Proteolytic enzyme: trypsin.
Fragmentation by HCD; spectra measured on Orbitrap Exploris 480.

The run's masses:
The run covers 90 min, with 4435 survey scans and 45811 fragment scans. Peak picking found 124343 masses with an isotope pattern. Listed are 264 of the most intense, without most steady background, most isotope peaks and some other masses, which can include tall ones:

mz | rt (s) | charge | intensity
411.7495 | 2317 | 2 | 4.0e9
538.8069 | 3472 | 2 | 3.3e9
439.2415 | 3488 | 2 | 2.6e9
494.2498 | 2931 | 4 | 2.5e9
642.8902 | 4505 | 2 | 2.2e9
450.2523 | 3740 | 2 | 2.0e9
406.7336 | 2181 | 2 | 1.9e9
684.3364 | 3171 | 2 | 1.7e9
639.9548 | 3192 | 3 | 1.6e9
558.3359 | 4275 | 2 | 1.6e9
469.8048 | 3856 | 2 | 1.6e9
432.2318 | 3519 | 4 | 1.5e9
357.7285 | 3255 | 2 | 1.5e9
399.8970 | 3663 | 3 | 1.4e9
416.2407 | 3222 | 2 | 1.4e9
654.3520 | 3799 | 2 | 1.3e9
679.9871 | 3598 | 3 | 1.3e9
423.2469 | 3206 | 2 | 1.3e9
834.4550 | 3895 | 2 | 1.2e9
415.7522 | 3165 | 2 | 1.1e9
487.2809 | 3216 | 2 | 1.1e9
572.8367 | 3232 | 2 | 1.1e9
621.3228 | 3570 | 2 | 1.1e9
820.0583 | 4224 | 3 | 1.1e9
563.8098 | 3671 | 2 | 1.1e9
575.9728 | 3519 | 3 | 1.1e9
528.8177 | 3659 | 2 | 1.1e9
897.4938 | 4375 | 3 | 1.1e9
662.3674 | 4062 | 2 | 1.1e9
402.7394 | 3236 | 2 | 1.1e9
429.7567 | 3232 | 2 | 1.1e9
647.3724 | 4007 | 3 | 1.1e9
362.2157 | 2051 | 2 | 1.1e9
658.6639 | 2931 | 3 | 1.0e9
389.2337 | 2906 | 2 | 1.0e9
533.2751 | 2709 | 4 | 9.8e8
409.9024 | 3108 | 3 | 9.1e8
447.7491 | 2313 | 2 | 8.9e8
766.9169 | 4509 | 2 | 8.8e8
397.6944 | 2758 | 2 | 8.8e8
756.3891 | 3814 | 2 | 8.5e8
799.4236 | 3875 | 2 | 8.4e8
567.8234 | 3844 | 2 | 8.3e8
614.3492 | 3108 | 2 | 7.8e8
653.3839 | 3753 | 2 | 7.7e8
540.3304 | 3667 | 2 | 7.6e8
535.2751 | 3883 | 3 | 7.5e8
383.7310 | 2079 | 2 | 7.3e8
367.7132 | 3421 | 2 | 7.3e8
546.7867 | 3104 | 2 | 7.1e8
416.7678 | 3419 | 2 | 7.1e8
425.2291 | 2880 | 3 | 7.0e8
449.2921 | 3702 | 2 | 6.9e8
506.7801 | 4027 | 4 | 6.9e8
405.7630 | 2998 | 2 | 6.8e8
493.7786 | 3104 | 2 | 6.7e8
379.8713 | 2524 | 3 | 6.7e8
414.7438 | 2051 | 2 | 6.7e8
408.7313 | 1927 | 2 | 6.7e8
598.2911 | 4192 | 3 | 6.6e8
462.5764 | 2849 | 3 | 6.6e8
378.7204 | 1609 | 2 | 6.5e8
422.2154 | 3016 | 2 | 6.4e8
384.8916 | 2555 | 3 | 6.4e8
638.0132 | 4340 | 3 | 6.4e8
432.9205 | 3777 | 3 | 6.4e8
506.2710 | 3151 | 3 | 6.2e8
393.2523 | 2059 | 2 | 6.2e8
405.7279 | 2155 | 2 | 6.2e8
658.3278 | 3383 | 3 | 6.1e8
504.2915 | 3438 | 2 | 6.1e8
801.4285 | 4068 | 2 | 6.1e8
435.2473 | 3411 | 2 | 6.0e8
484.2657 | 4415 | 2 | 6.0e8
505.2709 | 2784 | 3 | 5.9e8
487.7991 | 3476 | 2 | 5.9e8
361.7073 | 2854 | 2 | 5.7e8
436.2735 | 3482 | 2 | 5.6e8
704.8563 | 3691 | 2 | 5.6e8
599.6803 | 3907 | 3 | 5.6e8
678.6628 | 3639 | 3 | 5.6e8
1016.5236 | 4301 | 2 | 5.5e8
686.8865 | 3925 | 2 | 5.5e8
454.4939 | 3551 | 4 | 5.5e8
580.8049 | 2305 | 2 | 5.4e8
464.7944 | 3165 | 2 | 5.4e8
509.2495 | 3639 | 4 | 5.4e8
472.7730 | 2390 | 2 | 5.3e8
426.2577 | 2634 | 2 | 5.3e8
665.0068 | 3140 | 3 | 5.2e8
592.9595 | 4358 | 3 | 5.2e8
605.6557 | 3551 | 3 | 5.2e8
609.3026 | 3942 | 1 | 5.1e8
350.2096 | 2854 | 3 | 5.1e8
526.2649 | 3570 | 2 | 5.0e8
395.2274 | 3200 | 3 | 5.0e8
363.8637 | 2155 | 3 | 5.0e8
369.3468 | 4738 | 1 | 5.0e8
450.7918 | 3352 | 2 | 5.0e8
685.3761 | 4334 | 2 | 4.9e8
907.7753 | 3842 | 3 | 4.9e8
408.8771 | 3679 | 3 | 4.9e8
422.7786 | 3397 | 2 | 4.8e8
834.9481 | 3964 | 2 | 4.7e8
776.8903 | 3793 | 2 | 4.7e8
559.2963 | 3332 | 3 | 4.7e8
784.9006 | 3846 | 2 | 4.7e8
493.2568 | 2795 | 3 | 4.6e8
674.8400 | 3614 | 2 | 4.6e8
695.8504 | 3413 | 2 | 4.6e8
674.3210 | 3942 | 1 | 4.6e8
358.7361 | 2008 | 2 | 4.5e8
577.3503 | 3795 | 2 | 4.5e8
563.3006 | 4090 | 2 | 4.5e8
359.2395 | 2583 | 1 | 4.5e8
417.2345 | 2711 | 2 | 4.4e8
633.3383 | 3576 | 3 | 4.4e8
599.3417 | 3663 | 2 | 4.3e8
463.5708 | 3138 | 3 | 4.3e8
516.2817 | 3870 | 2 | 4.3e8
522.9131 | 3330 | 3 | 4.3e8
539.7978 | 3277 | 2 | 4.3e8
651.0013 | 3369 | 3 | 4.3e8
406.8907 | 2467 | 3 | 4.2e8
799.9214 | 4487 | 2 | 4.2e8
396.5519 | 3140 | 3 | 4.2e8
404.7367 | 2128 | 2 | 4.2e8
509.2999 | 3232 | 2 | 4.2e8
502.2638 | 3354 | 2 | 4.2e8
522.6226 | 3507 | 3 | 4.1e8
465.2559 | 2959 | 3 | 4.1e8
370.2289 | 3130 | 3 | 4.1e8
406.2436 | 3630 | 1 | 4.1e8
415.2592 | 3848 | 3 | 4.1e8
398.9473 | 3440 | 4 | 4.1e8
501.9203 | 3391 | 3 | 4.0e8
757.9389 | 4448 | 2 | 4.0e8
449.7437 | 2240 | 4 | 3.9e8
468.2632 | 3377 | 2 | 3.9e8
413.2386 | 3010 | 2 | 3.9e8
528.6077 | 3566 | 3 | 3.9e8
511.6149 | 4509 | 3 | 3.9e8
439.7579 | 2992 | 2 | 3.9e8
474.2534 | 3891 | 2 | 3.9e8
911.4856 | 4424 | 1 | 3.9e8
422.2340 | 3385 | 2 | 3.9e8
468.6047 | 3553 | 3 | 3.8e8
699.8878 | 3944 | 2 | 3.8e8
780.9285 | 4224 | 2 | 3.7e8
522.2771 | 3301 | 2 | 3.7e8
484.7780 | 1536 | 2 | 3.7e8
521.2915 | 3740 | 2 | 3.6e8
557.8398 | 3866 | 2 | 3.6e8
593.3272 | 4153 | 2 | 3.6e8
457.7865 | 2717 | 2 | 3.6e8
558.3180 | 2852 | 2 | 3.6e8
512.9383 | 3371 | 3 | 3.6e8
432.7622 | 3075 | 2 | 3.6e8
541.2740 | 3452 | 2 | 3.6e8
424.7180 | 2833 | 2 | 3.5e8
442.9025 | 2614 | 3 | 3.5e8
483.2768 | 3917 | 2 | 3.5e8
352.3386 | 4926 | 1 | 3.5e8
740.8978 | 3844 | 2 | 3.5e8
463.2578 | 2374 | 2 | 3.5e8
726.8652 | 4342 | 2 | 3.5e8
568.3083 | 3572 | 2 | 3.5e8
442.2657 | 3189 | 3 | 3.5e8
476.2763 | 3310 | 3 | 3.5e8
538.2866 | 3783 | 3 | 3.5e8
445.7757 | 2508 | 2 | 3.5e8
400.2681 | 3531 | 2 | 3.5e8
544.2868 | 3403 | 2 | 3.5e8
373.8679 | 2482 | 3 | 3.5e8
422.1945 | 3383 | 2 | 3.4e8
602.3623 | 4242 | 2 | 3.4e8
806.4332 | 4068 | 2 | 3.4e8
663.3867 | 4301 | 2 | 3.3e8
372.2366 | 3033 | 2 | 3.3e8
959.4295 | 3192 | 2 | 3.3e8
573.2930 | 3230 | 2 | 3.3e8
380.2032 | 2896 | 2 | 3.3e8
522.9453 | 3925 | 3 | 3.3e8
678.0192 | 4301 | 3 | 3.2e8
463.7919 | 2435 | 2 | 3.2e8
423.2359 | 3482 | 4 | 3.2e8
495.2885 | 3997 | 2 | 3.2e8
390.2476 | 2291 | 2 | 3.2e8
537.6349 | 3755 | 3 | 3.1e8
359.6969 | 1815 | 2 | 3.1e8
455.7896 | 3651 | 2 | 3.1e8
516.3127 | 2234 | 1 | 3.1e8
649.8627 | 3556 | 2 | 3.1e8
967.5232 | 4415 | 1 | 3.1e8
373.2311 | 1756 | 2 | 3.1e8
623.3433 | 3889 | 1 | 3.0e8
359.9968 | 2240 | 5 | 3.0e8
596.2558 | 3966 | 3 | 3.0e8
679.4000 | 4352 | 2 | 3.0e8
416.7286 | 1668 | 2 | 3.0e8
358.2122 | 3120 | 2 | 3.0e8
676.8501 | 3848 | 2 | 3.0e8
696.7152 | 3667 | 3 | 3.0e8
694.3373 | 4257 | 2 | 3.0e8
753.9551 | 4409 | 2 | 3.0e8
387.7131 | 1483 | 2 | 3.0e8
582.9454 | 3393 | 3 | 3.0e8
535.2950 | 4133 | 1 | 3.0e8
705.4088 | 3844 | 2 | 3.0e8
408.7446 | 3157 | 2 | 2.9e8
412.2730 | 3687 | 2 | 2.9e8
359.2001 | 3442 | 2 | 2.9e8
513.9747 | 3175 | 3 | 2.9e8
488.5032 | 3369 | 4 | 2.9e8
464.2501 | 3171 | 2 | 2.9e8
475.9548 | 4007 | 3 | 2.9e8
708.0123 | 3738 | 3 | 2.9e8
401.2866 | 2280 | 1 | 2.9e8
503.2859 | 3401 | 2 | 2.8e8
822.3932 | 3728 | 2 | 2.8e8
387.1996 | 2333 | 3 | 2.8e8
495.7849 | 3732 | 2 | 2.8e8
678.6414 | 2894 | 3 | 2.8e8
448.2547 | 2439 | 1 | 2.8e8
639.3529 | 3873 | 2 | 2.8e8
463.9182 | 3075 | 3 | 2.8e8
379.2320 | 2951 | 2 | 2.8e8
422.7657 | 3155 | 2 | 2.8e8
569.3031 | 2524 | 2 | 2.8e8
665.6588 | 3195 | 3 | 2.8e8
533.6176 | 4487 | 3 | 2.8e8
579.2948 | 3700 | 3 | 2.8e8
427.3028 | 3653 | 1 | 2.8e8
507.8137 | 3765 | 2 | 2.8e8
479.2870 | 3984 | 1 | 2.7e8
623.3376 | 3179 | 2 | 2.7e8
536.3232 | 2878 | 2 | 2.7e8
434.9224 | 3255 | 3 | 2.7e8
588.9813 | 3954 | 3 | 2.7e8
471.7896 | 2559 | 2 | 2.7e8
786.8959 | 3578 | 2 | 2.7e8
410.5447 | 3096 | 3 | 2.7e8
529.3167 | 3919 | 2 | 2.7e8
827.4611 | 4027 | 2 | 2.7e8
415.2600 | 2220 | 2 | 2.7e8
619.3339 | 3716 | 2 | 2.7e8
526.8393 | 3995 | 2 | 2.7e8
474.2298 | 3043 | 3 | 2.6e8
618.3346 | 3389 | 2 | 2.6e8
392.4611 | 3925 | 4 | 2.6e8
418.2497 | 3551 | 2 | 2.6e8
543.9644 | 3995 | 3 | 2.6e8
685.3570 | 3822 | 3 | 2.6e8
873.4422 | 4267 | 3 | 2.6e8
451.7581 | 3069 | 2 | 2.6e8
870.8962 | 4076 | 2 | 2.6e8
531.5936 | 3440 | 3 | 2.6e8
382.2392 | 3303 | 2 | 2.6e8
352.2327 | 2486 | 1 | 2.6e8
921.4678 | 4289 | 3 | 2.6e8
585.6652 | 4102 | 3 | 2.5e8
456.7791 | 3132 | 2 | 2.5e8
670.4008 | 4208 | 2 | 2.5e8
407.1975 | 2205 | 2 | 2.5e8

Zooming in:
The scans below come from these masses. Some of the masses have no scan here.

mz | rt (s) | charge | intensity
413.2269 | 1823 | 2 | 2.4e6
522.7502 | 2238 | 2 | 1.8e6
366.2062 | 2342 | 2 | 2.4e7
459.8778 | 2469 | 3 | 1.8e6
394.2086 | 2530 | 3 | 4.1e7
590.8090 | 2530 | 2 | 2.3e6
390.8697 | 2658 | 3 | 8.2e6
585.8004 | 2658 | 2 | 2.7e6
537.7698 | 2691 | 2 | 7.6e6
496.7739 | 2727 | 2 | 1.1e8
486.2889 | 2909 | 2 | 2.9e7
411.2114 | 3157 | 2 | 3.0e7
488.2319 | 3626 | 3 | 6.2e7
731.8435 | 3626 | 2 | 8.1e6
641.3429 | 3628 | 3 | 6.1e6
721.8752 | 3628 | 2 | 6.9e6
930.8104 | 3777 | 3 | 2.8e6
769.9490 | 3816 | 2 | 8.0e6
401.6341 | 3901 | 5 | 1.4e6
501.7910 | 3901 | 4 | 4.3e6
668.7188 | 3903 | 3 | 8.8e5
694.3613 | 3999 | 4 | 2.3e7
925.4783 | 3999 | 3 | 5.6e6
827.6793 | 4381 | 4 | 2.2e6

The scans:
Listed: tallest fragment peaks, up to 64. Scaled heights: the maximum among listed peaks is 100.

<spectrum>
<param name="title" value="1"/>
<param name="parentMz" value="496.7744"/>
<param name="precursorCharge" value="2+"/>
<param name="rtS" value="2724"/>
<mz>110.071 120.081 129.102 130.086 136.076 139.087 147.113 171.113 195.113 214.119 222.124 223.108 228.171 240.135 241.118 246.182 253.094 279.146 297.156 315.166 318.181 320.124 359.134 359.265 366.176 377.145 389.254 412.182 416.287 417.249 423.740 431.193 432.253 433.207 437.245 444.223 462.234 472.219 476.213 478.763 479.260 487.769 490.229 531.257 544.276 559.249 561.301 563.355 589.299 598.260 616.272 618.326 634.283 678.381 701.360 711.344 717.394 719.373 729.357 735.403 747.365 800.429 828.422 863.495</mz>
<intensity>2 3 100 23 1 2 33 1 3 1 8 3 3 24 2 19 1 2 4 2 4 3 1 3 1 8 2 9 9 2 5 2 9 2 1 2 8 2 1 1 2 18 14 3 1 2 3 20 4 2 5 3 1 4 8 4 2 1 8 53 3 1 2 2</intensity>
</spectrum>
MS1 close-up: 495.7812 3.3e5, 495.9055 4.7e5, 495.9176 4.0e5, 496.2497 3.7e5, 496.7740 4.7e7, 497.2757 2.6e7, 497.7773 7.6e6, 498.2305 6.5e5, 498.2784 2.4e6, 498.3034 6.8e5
Interpreted peaks: imm(F) 120.081 | y1-H2O 129.102 | y1-NH3 130.086 | y1 147.113 | internal GL 171.113 | y2-H2O 228.171 | b2-H2O 240.135 | b2-NH3 241.118 | y2 246.182 | b3-H2O 297.156 | b3 315.166 | internal FGL 318.181 | internal GDF 320.124 | y3 359.265 | internal GDFG 377.145 | b4-H2O 412.182 | y4 416.287 | internal FGLV 417.249 | y8-NH3++ 423.740 | y8++ 432.253 | internal DFGL 433.207 | precursor-H2O++ 487.769 | b5-H2O 559.249 | y5 563.355 | b6-H2O 616.272 | b6 634.283 | y6 678.381 | y7-H2O 717.394 | a7 719.373 | b7-H2O 729.357 | y7 735.403 | b7 747.365 | b8-H2O 828.422 | y8 863.495
Matches:
1) EKGDFGLVK | 0.99

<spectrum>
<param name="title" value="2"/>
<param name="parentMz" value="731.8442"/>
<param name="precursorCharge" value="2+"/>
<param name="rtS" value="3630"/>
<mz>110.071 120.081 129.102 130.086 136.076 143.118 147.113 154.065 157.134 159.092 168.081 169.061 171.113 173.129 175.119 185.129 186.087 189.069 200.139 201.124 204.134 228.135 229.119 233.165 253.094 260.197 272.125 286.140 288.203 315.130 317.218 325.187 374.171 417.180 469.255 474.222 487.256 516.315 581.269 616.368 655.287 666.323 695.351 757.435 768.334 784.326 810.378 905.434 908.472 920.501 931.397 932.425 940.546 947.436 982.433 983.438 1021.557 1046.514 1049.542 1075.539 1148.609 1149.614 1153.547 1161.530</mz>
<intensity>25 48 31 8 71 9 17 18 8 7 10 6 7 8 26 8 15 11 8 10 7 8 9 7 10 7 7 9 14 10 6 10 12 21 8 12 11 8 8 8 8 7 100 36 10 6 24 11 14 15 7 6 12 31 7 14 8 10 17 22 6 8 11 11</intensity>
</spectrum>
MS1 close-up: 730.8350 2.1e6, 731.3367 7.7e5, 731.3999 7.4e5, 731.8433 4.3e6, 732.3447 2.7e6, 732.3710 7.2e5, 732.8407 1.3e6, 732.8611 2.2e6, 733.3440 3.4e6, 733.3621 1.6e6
Interpreted peaks: imm(H) 110.071 | imm(F) 120.081 | y1 175.119 | b2 189.069 | internal GID 286.140 | internal PEF 374.171 | b4 417.180 | y3 469.255 | y7++ 474.222 | y9++ 581.269 | y11++ 666.323 | y5 695.351 | b7 768.334 | y6 810.378 | y7 947.436 | y8 1046.514 | y9 1161.530
Matches:
1) MGIDVHDPEFFR | 0.99

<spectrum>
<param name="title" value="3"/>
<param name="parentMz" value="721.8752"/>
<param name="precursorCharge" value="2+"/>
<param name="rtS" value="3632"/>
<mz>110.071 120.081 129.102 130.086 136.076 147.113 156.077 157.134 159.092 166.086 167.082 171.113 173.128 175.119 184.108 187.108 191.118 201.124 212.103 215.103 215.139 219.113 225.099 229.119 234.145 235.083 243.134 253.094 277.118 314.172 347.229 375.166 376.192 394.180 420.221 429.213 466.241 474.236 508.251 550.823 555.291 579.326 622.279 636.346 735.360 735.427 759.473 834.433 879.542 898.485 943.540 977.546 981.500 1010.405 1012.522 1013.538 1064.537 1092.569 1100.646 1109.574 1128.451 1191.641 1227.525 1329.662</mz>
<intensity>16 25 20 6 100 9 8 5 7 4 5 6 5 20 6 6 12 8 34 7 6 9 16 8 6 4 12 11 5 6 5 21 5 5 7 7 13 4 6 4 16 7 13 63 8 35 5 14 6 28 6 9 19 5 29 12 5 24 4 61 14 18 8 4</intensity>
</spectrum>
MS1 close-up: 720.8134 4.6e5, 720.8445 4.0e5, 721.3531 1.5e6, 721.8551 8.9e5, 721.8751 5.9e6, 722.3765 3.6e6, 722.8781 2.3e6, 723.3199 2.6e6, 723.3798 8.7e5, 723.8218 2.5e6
Interpreted peaks: imm(Y) 136.076 | b2 171.113 | y1 175.119 | internal PN-CO 184.108 | internal PN 212.103 | internal YPN 375.166 | y4 466.241 | internal PNYV 474.236 | y10++ 555.291 | y5 579.326 | y6 636.346 | y8 898.485 | y9 1012.522 | y10 1109.574 | y12 1329.662
Matches:
1) LGYPNYVGLGYAR | 0.99
Looks chimeric with: VDVM[+15.9949]FVISDSSAR [z=2] - b2 215.103 | b3 314.172 | y4 420.221 | y6 622.279 | y7 735.360 | y8 834.433 | y9 981.500

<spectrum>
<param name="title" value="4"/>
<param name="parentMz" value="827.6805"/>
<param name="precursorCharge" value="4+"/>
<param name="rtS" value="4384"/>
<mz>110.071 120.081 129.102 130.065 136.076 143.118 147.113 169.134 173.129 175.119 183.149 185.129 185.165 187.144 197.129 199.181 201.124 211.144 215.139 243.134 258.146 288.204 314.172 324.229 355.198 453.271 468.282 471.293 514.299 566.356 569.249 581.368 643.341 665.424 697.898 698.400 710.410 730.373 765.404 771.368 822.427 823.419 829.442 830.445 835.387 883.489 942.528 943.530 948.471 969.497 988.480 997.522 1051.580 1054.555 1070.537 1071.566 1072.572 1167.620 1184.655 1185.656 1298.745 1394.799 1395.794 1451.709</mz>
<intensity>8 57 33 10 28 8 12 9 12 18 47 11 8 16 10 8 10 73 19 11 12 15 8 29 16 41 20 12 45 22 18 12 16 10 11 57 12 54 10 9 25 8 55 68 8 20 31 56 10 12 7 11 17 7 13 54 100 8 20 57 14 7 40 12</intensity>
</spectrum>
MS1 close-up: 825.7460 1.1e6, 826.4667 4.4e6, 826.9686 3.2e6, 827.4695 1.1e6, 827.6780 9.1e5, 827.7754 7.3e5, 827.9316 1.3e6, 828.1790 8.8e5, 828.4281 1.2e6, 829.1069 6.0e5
Interpreted peaks: imm(F) 120.081 | y1 175.119 | y6 765.404 | y7 822.427 | precursor-NH3++++ 823.419 | y8 969.497 | b19++ 997.522 | y9 1070.537 | b11 1167.620
Matches:
1) ARPQNVSLTEAIGQIKDGDMLTFGGFTVWR | 0.60

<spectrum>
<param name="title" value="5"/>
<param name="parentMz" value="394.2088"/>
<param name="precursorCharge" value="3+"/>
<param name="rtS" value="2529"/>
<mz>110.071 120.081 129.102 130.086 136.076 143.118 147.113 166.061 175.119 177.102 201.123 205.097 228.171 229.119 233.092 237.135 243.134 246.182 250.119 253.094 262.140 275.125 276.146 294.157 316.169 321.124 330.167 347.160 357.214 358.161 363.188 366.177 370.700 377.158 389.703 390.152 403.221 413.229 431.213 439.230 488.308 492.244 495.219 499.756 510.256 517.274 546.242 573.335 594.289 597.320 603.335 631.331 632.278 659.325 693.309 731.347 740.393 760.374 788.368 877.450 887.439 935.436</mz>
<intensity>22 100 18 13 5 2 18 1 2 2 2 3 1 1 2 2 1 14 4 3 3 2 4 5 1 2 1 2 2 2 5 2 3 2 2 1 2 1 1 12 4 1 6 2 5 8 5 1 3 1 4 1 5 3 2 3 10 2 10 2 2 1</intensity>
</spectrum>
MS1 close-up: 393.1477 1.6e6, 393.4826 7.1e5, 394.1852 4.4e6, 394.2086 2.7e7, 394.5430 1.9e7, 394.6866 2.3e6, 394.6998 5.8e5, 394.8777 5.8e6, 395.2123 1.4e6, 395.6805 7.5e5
Interpreted peaks: imm(H) 110.071 | imm(F) 120.081 | y1-H2O 129.102 | y1-NH3 130.086 | y1 147.113 | a2 177.102 | internal DL-CO 201.123 | b2 205.097 | y2-H2O 228.171 | internal DL 229.119 | internal VH 237.135 | internal LE 243.134 | y2 246.182 | internal HD 253.094 | internal HH 275.125 | internal GVH 294.157 | b6++ 347.160 | y3-H2O 357.214 | internal DLE 358.161 | internal HDL 366.177 | y6++ 370.700 | internal HHD 390.152 | internal GVHH 431.213 | y7++ 439.230 | y4 488.308 | internal HDLE 495.219 | y9++ 517.274 | y5 603.335 | b6 693.309 | y6 740.393 | y7 877.450 | b8 935.436
Matches:
1) FGVHHDLEVK | 0.99

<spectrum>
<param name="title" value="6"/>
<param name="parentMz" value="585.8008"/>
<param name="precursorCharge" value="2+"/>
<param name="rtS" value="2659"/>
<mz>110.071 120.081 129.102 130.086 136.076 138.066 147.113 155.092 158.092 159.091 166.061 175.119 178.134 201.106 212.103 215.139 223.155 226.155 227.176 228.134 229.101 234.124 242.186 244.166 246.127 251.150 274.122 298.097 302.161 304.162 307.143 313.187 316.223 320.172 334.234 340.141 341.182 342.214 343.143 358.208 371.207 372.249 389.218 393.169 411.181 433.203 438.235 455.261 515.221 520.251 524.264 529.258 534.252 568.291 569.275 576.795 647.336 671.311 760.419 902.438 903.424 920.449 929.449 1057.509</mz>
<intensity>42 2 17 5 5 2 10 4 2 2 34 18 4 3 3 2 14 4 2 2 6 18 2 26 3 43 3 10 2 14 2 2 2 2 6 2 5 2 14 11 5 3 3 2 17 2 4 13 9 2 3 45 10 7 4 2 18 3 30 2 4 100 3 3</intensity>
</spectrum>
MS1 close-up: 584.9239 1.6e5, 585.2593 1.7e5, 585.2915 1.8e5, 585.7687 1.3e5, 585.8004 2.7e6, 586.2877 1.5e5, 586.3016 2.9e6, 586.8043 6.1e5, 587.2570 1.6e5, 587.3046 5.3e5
Interpreted peaks: imm(H) 110.071 | y1-NH3 158.092 | y1 175.119 | internal LT 215.139 | a2 223.155 | internal IL 227.176 | internal C[+57.0215]I-CO 246.127 | b2 251.150 | internal C[+57.0215]I 274.122 | internal HC[+57.0215] 298.097 | y2 304.162 | b3-H2O 393.169 | b3 411.181 | y3 433.203 | y8-H2O++ 520.251 | b4 524.264 | y8++ 529.258 | y4 534.252 | precursor-H2O++ 576.795 | y5 647.336 | y6 760.419 | y7-H2O 902.438 | y7-NH3 903.424 | y7 920.449 | y8 1057.509
Matches:
1) IHC[+57.0215]ILTEER | 0.99

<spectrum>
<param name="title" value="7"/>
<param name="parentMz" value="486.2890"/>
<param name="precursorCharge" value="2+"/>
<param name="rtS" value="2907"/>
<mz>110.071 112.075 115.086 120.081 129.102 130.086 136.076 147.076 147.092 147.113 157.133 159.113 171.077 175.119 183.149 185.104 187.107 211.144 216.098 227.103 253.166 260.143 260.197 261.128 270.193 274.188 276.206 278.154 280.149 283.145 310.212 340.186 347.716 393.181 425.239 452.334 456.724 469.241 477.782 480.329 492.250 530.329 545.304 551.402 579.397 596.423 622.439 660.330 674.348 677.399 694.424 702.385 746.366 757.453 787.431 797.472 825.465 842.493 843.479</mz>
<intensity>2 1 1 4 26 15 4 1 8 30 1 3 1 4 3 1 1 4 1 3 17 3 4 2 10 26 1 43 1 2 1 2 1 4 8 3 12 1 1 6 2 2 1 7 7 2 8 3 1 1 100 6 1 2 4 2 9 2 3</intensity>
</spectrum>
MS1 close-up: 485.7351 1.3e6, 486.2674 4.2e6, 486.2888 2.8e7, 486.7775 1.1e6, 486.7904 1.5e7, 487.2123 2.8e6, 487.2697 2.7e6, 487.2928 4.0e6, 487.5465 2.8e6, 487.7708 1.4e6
Interpreted peaks: y1-H2O 129.102 | y1-NH3 130.086 | y1 147.113 | internal PI-CO 183.149 | internal PI 211.144 | b2-NH3 253.166 | y2-H2O 260.143 | y2-NH3 261.128 | b2 270.193 | y2 278.154 | internal PIV 310.212 | b6++ 347.716 | y3 393.181 | internal PIVD 425.239 | a4 452.334 | b4 480.329 | y4 492.250 | a5 551.402 | b5 579.397 | b6-NH3 677.399 | b6 694.424 | y6 702.385 | a7 797.472 | b7 825.465
Matches:
1) LRPIVDMK | 0.99

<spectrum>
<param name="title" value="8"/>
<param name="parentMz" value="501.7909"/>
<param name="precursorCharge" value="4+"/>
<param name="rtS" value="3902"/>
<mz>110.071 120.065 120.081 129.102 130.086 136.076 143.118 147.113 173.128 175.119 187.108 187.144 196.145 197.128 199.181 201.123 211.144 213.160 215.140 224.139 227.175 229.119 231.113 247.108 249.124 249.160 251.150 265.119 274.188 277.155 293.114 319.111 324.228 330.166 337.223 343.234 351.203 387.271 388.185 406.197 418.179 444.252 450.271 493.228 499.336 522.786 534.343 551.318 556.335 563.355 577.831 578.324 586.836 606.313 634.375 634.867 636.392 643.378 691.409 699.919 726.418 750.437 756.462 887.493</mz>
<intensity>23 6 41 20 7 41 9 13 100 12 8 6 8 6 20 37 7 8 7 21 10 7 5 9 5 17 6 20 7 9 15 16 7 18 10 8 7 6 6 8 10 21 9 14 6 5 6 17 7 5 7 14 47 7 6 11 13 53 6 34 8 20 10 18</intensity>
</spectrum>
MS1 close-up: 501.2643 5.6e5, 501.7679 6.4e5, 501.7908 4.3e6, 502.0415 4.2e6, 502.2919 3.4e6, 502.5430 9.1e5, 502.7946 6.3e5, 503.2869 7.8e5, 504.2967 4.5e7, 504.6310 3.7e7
Interpreted peaks: imm(H) 110.071 | y1-H2O 129.102 | y1-NH3 130.086 | imm(Y) 136.076 | y1 147.113 | a2 173.128 | internal TL-CO 187.144 | internal PV 197.128 | internal II-CO 199.181 | b2 201.123 | internal TL 215.140 | internal II 227.175 | internal YI-CO 249.160 | internal LH 251.150 | internal EY-CO 265.119 | internal YI 277.155 | internal EY 293.114 | b3 330.166 | y3 343.234 | internal LEY-H2O 388.185 | internal LEY 406.197 | y7++ 444.252 | b4 493.228 | y4 499.336 | y9++ 551.318 | y10-H2O++ 577.831 | y10-NH3++ 578.324 | y10++ 586.836 | b5 606.313 | y11-H2O++ 634.375 | y11-NH3++ 634.867 | y5 636.392 | y11++ 643.378 | y12-NH3++ 691.409 | y12++ 699.919 | y6 750.437 | y13++ 756.462 | y7 887.493
Matches:
1) SLEYIILATLHNHRPVK | 0.99

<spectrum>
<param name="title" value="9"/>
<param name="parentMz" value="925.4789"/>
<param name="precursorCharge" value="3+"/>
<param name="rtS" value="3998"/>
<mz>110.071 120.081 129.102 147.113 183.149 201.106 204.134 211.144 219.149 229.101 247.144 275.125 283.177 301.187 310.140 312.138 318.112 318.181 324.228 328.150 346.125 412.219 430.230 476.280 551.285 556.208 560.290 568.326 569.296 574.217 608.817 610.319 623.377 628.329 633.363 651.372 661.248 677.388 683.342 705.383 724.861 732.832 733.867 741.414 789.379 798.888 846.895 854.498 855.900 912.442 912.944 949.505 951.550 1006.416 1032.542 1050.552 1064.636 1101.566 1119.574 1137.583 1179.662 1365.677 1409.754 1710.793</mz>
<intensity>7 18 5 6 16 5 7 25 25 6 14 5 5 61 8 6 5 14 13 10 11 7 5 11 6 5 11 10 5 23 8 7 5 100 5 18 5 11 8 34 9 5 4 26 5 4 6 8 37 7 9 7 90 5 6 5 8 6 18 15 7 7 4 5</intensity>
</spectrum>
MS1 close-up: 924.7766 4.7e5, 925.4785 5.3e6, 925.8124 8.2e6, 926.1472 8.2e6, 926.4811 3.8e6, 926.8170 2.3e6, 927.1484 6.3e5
Interpreted peaks: imm(H) 110.071 | imm(F) 120.081 | y1-H2O 129.102 | y1 147.113 | internal LP-CO 183.149 | internal PM-CO 201.106 | y2 204.134 | internal LP 211.144 | a2 219.149 | internal PM 229.101 | b2 247.144 | internal HH 275.125 | y3-H2O 283.177 | y3 301.187 | internal PTE-H2O 310.140 | b3 318.181 | internal LPL 324.228 | internal PTE 328.150 | internal TED 346.125 | y4-H2O 412.219 | y4 430.230 | y9++ 476.280 | b10-H2O++ 560.290 | b5 568.326 | b10++ 569.296 | internal PMTED 574.217 | b11-H2O++ 608.817 | y6-H2O 610.319 | y6 628.329 | internal PLLPTE 651.372 | a6 677.388 | b12++ 683.342 | b6 705.383 | b13-H2O++ 724.861 | b13++ 733.867 | y7 741.414 | b14-H2O++ 789.379 | b15-H2O++ 846.895 | y8 854.498 | b15++ 855.900 | b16++ 912.442 | b16++ iso1 912.944 | b8 949.505 | y9 951.550 | b9-H2O 1032.542 | b9 1050.552 | y10 1064.636 | b10-H2O 1119.574 | b10 1137.583 | y11 1179.662 | b12 1365.677 | y13 1409.754 | b15 1710.793
Matches:
1) FVAIHHPFTSPMTEDLPLLPTEPGK | 0.99

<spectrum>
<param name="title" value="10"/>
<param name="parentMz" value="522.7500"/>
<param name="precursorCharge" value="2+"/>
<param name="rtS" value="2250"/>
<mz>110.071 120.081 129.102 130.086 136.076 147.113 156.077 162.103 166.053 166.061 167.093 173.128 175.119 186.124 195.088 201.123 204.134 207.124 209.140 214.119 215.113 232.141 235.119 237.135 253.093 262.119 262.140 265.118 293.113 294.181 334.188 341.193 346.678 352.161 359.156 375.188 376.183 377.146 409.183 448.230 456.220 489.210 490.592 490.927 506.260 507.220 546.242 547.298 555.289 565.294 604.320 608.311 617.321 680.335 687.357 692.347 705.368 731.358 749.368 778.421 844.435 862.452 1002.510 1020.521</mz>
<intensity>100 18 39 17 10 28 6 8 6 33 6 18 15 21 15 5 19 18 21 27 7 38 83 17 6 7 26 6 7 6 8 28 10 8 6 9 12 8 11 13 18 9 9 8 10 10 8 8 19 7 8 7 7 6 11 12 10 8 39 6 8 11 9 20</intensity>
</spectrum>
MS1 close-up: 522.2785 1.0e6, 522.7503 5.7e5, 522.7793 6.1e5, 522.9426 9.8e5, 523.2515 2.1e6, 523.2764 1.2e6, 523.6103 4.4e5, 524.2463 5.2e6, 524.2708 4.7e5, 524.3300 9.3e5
Interpreted peaks: -
Matches: no peptide assigned

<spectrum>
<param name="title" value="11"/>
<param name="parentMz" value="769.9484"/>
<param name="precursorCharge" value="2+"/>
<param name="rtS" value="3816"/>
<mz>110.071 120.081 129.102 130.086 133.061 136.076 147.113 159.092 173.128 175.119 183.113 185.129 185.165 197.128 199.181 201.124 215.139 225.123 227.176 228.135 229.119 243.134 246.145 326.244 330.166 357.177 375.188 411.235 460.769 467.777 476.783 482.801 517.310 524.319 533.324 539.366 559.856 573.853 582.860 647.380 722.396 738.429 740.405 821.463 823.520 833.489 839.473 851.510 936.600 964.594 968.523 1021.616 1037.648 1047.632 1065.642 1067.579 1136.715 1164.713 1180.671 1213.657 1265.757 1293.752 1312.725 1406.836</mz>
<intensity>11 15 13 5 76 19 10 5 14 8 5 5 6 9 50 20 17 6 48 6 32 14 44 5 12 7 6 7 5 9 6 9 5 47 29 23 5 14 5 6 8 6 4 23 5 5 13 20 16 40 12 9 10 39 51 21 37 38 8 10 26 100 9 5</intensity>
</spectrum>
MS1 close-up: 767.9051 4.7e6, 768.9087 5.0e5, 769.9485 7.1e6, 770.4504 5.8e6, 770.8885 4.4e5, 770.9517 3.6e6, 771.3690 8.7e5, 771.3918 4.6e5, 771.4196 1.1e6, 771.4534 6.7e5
Interpreted peaks: y1 133.061 | internal TV-CO 173.128 | internal TV-H2O 183.113 | internal AL 185.129 | internal LT-H2O 197.128 | a2 199.181 | internal TV 201.124 | internal LT 215.139 | internal EL-H2O 225.123 | b2 227.176 | y2-H2O 228.135 | y2-NH3 229.119 | internal EL 243.134 | y2 246.145 | b3 326.244 | internal TVE 330.166 | y3-H2O 357.177 | y3 375.188 | b10++ 482.801 | b11-H2O++ 524.319 | b11++ 533.324 | b5 539.366 | b12-H2O++ 573.853 | b12++ 582.860 | b13++ 647.380 | a9 823.520 | b9 851.510 | a10 936.600 | b10 964.594 | a11 1037.648 | b11-H2O 1047.632 | b11 1065.642 | a12 1136.715 | b12 1164.713 | y12 1213.657 | a13 1265.757 | b13 1293.752 | y13 1312.725 | b14 1406.836
Matches:
1) LLVGRPGSALTVELN | 0.99

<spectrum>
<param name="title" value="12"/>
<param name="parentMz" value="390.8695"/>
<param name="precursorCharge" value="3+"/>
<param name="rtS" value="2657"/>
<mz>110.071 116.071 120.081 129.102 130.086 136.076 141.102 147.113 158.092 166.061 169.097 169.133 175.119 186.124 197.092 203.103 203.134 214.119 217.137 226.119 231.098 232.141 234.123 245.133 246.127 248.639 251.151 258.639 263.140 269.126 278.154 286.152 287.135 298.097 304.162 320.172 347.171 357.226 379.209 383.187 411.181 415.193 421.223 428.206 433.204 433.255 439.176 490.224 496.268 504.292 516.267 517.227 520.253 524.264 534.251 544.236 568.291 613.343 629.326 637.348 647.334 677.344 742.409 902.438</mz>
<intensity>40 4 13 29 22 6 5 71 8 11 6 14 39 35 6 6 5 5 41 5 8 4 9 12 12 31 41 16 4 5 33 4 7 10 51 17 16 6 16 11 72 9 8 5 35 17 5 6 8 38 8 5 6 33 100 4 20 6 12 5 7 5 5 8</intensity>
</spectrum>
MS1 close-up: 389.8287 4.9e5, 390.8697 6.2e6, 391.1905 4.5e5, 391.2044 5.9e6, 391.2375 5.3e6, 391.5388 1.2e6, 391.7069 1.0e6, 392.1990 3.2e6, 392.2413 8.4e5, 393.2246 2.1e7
Same neutral mass as scan 6, in a different charge state and at about the same time. Shared peaks include scan 6's b2, b3, b4, y1, y2, y3, y4 and y5.
Interpreted peaks: imm(H) 110.071 | y1-NH3 158.092 | y1 175.119 | internal TE-CO 203.103 | internal TE 231.098 | b2 251.151 | y2-H2O 286.152 | y2-NH3 287.135 | internal HC[+57.0215] 298.097 | y2 304.162 | a3 383.187 | b3 411.181 | y3-H2O 415.193 | y3 433.204 | a4 496.268 | y4-NH3 517.227 | y8-H2O++ 520.253 | b4 524.264 | y4 534.251 | y5-H2O 629.326 | b5 637.348 | y5 647.334 | y6-H2O 742.409 | y7-H2O 902.438
Matches:
1) IHC[+57.0215]ILTEER | 0.99

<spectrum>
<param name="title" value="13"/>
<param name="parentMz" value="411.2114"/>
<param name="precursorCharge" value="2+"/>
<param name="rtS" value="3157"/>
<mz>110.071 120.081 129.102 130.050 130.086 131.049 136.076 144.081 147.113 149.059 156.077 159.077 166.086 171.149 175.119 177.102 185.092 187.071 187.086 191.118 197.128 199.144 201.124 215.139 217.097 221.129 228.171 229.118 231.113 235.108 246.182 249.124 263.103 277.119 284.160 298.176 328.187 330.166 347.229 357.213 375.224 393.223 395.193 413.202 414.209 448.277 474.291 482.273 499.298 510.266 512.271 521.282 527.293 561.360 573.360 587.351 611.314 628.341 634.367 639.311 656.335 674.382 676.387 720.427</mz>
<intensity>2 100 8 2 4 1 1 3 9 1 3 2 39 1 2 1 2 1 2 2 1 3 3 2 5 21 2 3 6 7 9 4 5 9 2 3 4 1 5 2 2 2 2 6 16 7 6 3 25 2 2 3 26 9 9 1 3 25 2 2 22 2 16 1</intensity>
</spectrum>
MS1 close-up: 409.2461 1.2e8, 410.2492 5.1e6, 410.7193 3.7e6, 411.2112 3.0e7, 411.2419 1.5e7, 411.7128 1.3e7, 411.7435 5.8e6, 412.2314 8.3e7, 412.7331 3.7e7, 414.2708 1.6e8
Interpreted peaks: imm(F) 120.081 | y1 166.086 | y2-H2O 277.119 | b4 414.209 | a5 499.298 | b5-NH3 510.266 | b5 527.293 | a6 628.341 | b6-NH3 639.311 | b6 656.335
Matches:
1) REAGLEF | 0.75

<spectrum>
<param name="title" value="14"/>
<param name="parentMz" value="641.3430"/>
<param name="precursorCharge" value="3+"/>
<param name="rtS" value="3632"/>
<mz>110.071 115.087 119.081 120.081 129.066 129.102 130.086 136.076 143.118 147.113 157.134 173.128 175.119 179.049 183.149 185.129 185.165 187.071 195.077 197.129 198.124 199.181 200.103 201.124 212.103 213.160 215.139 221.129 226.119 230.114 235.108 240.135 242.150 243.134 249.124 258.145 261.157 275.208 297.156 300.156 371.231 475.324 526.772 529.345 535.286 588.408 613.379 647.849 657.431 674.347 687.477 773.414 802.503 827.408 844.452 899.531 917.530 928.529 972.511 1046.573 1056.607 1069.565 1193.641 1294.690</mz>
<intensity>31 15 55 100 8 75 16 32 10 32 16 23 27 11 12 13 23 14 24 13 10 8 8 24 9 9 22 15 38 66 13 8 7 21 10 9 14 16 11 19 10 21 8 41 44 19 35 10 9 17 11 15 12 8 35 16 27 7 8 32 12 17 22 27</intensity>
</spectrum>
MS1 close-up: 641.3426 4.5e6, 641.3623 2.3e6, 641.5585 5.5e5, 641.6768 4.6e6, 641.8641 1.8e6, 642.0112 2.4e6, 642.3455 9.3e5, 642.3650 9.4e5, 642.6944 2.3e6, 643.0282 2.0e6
Interpreted peaks: imm(F) 120.081 | y1-H2O 129.102 | y1-NH3 130.086 | y1 147.113 | b2-H2O 212.103 | b2 230.114 | internal GVT-H2O 240.135 | internal GVT 258.145 | y2 275.208 | internal LEG 300.156 | y4 475.324 | y5 588.408 | y11++ 647.849 | y6 687.477 | y7 802.503 | y8 917.530 | y9 1046.573 | y10 1193.641 | y11 1294.690
Matches:
1) TQLEGVTFEDDVLTVKK | 0.99

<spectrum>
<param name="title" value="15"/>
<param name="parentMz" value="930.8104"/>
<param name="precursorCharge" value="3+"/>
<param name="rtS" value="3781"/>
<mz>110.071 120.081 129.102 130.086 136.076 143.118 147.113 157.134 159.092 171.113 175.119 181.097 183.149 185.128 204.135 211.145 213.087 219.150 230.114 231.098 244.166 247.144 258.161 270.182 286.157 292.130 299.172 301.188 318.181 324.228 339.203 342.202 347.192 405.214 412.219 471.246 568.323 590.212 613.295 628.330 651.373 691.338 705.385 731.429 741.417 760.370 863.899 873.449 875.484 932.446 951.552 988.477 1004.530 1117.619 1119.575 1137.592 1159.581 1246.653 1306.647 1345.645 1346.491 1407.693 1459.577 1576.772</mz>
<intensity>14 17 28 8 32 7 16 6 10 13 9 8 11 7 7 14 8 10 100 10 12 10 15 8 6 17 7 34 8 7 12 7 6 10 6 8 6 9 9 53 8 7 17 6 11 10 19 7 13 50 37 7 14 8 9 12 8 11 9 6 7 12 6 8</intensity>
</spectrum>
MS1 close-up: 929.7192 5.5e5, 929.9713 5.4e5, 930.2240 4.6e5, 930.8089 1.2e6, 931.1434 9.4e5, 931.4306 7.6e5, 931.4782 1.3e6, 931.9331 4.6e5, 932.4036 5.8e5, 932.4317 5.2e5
Compared with scan 9, this peptide measures about 15.99 Da heavier. Shared peaks include scan 9's b6, b10, y1, y2, y3, y6, y7 and y9. Moved by the same mass, divided by the ion's charge: that scan's b12++ to 691.338, b15++ to 863.899.
Interpreted peaks: imm(H) 110.071 | imm(F) 120.081 | y1-H2O 129.102 | y1-NH3 130.086 | y1 147.113 | y2 204.135 | a2 219.150 | b2 247.144 | y3 301.188 | b3 318.181 | internal LPL 324.228 | y4-H2O 412.219 | b5 568.323 | internal PM[+15.9949]TED 590.212 | y6 628.330 | internal PLLPTE 651.373 | b12++ 691.338 | b6 705.385 | y7 741.417 | b15++ 863.899 | y9 951.552 | b10-H2O 1119.575 | b10 1137.592
Matches:
1) FVAIHHPFTSPM[+15.9949]TEDLPLLPTEPGK | 0.99
Looks chimeric with: WVNSEEIEGSSAAELLK [z=2] - b2 286.157 | y7 731.429 | y9 875.484 | y10 1004.530 | y12 1246.653 | y15 1576.772

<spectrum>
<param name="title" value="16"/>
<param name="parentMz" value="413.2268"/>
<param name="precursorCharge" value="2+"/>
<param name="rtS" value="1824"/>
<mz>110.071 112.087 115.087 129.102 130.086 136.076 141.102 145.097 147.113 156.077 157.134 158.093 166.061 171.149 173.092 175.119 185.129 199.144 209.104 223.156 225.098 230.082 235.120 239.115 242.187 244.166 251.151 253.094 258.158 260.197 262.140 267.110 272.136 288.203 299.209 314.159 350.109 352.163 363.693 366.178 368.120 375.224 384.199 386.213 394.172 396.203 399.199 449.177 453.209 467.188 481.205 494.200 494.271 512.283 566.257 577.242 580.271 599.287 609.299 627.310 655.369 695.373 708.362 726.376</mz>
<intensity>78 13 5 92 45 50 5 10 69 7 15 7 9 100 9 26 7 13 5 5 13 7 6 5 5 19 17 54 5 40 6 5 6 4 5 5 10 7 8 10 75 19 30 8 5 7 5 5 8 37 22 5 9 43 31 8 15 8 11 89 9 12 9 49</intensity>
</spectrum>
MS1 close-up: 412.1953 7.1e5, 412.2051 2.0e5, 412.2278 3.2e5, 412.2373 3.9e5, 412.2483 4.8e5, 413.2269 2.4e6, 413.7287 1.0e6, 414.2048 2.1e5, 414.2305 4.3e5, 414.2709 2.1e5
Interpreted peaks: imm(H) 110.071 | y1-H2O 129.102 | y1-NH3 130.086 | y1 147.113 | a2 171.149 | b2 199.144 | internal DH-CO 225.098 | y2-H2O 242.187 | internal DH 253.094 | y2 260.197 | y5++ 314.159 | internal VDH 352.163 | y6++ 363.693 | internal HDL 366.178 | internal DHD 368.120 | y3 375.224 | internal VDHD 467.188 | internal DHDL 481.205 | y4-H2O 494.271 | y4 512.283 | b5 566.257 | y5-H2O 609.299 | y5 627.310 | y6-H2O 708.362 | y6 726.376
Matches:
1) VVDHDLK | 0.99

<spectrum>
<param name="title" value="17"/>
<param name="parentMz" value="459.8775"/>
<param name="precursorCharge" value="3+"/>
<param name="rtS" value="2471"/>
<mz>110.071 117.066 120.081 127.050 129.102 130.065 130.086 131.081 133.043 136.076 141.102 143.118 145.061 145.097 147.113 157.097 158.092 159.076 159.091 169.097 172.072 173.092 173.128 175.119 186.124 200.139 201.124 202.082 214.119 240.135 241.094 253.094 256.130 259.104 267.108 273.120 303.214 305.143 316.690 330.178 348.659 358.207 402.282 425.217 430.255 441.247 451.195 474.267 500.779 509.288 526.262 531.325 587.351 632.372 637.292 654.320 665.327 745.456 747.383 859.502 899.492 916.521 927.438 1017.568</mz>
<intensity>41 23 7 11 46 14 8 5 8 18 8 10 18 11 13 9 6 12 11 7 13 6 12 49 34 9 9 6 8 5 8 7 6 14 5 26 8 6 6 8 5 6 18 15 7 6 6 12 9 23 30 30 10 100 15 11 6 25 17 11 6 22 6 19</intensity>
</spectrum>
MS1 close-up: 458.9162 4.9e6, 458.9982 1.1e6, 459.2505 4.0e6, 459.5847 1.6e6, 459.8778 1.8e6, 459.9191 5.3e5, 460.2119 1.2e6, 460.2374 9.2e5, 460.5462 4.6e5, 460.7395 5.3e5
Interpreted peaks: imm(H) 110.071 | imm(Y) 136.076 | a2 157.097 | y1-NH3 158.092 | imm(W) 159.091 | y1 175.119 | y3 425.217 | b4 451.195 | y4 526.262 | y5-NH3 637.292 | y5 654.320 | y7 927.438
Matches:
1) SPEHSWQTSYR | 0.99

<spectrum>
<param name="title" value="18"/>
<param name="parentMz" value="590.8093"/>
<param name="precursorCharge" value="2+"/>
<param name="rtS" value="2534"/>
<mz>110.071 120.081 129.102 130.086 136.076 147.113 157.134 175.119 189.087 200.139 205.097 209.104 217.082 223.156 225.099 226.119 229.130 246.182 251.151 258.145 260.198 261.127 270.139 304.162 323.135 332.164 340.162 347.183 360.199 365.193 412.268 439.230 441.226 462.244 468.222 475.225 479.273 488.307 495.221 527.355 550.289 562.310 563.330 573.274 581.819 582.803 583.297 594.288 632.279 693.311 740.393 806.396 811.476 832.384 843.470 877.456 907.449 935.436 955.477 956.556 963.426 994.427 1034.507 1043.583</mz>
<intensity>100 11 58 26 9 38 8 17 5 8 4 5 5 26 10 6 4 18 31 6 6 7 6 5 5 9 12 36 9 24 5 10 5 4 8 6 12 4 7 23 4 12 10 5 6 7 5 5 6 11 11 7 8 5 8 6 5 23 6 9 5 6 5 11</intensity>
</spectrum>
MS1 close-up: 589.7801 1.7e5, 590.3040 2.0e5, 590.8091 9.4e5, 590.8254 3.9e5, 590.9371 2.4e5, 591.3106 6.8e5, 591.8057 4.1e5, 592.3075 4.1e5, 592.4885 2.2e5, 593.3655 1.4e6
The same neutral mass as scan 5, in a different charge state and at about the same time. Recurring here: scan 5's b6, b8, y1, y2, y4, y6, y7 and y7++.
Interpreted peaks: imm(H) 110.071 | imm(F) 120.081 | y1-H2O 129.102 | y1-NH3 130.086 | y1 147.113 | b2 205.097 | y2 246.182 | b3 304.162 | y7++ 439.230 | b4 441.226 | b8++ 468.222 | y4 488.307 | internal HDLE 495.221 | b6 693.311 | y6 740.393 | b7 806.396 | y7 877.456 | b8 935.436 | b9 1034.507
Matches:
1) FGVHHDLEVK | 0.99

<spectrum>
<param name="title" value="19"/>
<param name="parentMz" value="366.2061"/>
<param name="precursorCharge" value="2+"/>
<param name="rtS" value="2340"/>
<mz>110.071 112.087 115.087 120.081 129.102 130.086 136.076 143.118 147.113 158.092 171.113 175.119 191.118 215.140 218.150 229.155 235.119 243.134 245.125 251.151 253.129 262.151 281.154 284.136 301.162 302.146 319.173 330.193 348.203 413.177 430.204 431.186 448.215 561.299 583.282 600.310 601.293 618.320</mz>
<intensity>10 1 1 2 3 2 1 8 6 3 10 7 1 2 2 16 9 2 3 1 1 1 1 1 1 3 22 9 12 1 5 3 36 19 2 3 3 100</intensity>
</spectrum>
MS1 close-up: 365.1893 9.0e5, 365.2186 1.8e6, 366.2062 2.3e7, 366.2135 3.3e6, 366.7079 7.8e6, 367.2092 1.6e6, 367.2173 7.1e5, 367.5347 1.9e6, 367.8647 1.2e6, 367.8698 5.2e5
Interpreted peaks: imm(R-NH3) 112.087 | a2 143.118 | y1-NH3 158.092 | b2 171.113 | y1 175.119 | internal IE-CO 215.140 | internal IE 243.134 | y2-NH3 245.125 | y2 262.151 | y5++ 281.154 | y3-H2O 301.162 | y3-NH3 302.146 | y3 319.173 | y4-H2O 430.204 | y4-NH3 431.186 | y4 448.215 | y5 561.299 | y6-H2O 600.310 | y6-NH3 601.293 | y6 618.320
Matches:
1) IGIEGSR | 0.98

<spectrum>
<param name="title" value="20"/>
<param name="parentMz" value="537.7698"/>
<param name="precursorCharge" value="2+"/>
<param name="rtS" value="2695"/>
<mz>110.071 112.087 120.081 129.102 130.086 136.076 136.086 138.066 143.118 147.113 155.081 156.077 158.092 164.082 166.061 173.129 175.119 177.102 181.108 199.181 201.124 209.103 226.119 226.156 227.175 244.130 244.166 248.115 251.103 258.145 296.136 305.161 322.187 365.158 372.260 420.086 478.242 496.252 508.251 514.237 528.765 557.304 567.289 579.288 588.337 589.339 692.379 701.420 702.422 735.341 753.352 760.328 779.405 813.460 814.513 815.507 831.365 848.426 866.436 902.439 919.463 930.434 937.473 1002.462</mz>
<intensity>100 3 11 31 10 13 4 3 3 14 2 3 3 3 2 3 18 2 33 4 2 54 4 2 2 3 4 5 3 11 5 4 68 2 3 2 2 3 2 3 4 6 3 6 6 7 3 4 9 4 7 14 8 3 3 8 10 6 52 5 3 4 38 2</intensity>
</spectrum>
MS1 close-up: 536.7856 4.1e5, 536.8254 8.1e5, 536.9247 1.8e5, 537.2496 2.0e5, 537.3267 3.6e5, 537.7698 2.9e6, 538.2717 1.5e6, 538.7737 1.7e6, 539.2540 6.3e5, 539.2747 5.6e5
Interpreted peaks: imm(H) 110.071 | imm(R-NH3) 112.087 | imm(F) 120.081 | y1-NH3 158.092 | internal SL-CO 173.129 | y1 175.119 | a2 181.108 | internal SL 201.124 | b2 209.103 | b3 296.136 | y2-NH3 305.161 | y2 322.187 | b4-H2O 365.158 | b5-H2O 478.242 | b5 496.252 | y4 508.251 | precursor-H2O++ 528.765 | b6 567.289 | y5 579.288 | y6 692.379 | b8-H2O 735.341 | b8 753.352 | y7 779.405 | y8-H2O 848.426 | y8 866.436 | y9-H2O 919.463 | y9 937.473
Matches:
1) HASSLAADFR | 0.99

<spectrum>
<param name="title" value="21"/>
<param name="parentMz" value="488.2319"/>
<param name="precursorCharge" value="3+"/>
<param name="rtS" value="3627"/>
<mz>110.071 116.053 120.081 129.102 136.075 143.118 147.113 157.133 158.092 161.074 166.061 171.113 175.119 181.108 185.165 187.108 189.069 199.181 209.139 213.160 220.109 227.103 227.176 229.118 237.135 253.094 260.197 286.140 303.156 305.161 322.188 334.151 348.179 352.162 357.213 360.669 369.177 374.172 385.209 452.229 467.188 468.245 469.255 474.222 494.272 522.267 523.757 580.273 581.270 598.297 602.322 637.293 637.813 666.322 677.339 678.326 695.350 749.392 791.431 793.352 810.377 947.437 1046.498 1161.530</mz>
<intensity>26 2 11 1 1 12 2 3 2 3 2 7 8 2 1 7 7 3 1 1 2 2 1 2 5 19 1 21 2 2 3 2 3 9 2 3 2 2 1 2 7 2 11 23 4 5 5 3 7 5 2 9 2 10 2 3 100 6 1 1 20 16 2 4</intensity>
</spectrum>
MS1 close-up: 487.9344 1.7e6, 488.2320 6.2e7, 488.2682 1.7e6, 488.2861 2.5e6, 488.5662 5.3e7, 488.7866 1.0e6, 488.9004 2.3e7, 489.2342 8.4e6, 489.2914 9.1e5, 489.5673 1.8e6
The same neutral mass as scan 2, in a different charge state and at about the same time. Recurring here: scan 2's y5, y6, y7, y7++, y8, y9, y9++ and y11++.
Interpreted peaks: imm(H) 110.071 | imm(F) 120.081 | internal GI-CO 143.118 | y1-NH3 158.092 | a2 161.074 | internal GI 171.113 | y1 175.119 | b2 189.069 | internal VH-CO 209.139 | internal PE 227.103 | internal ID 229.118 | internal VH 237.135 | internal HD 253.094 | internal GID 286.140 | y2-NH3 305.161 | y2 322.188 | y5++ 348.179 | internal DVH 352.162 | internal PEF 374.172 | internal GIDV 385.209 | y3-NH3 452.229 | internal DVHD 467.188 | y3 469.255 | y7++ 474.222 | y8++ 523.757 | y9++ 581.270 | y4 598.297 | y10++ 637.813 | y11++ 666.322 | y5-H2O 677.339 | y5-NH3 678.326 | y5 695.350 | y6-NH3 793.352 | y6 810.377 | y7 947.437 | y8 1046.498 | y9 1161.530
Matches:
1) MGIDVHDPEFFR | 0.99

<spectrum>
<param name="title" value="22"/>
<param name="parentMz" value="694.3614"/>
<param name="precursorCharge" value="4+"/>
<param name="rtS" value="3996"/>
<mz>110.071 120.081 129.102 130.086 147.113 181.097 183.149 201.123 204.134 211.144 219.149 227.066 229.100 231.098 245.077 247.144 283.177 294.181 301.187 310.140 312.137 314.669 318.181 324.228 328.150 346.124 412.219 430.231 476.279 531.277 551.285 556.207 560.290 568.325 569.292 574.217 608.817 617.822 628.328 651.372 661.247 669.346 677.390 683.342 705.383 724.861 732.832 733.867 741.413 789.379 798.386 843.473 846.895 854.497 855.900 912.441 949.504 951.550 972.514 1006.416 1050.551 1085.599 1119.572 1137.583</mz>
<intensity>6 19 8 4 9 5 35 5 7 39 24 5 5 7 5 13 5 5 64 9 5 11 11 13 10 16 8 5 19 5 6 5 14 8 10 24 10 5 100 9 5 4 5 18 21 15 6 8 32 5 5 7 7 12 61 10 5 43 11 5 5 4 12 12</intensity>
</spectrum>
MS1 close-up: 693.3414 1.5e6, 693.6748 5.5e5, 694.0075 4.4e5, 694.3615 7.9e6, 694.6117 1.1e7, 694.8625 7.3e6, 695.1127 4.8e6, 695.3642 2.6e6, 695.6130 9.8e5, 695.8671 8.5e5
The same neutral mass as scan 9, at another charge and at about the same time. Shared peaks include scan 9's y2, y3, y4, y6, y7, y8, y9 and y9++.
Interpreted peaks: imm(H) 110.071 | imm(F) 120.081 | y1-H2O 129.102 | y1-NH3 130.086 | y1 147.113 | internal LP-CO 183.149 | y2 204.134 | internal LP 211.144 | a2 219.149 | internal ED-H2O 227.066 | internal PM 229.100 | internal TE 231.098 | internal ED 245.077 | b2 247.144 | y3-H2O 283.177 | y3 301.187 | internal PTE-H2O 310.140 | y6++ 314.669 | b3 318.181 | internal LPL 324.228 | internal PTE 328.150 | internal TED 346.124 | b11+++ 412.219 | y4 430.231 | y9++ 476.279 | y5 531.277 | b10-H2O++ 560.290 | b5 568.325 | b10++ 569.292 | internal PMTED 574.217 | b11-H2O++ 608.817 | b11++ 617.822 | y6 628.328 | internal PLLPTE 651.372 | a6 677.390 | b12++ 683.342 | b6 705.383 | b13-H2O++ 724.861 | b13++ 733.867 | y7 741.413 | b14-H2O++ 789.379 | b14++ 798.386 | b15-H2O++ 846.895 | y8 854.497 | b15++ 855.900 | b16++ 912.441 | b8 949.504 | y9 951.550 | b9 1050.551 | b10-H2O 1119.572 | b10 1137.583
Matches:
1) FVAIHHPFTSPMTEDLPLLPTEPGK | 0.99

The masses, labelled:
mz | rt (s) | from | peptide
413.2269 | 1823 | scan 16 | VVDHDLK
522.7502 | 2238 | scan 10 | unassigned
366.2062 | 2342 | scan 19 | IGIEGSR
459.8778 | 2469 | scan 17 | SPEHSWQTSYR
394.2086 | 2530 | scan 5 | FGVHHDLEVK
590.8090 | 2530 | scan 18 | FGVHHDLEVK
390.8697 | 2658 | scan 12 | IHC[+57.0215]ILTEER
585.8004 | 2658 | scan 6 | IHC[+57.0215]ILTEER
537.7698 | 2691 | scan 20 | HASSLAADFR
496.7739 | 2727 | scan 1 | EKGDFGLVK
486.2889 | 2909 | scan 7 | LRPIVDMK
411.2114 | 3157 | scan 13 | REAGLEF (uncertain)
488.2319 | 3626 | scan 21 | MGIDVHDPEFFR
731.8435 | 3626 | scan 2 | MGIDVHDPEFFR
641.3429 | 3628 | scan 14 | TQLEGVTFEDDVLTVKK
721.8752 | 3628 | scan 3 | LGYPNYVGLGYAR
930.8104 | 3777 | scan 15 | FVAIHHPFTSPM[+15.9949]TEDLPLLPTEPGK
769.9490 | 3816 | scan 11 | LLVGRPGSALTVELN
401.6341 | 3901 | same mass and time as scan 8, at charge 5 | SLEYIILATLHNHRPVK
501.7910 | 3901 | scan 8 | SLEYIILATLHNHRPVK
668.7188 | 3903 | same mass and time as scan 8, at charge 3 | SLEYIILATLHNHRPVK
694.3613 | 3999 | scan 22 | FVAIHHPFTSPMTEDLPLLPTEPGK
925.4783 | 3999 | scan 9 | FVAIHHPFTSPMTEDLPLLPTEPGK
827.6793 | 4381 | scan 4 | ARPQNVSLTEAIGQIKDGDMLTFGGFTVWR (uncertain)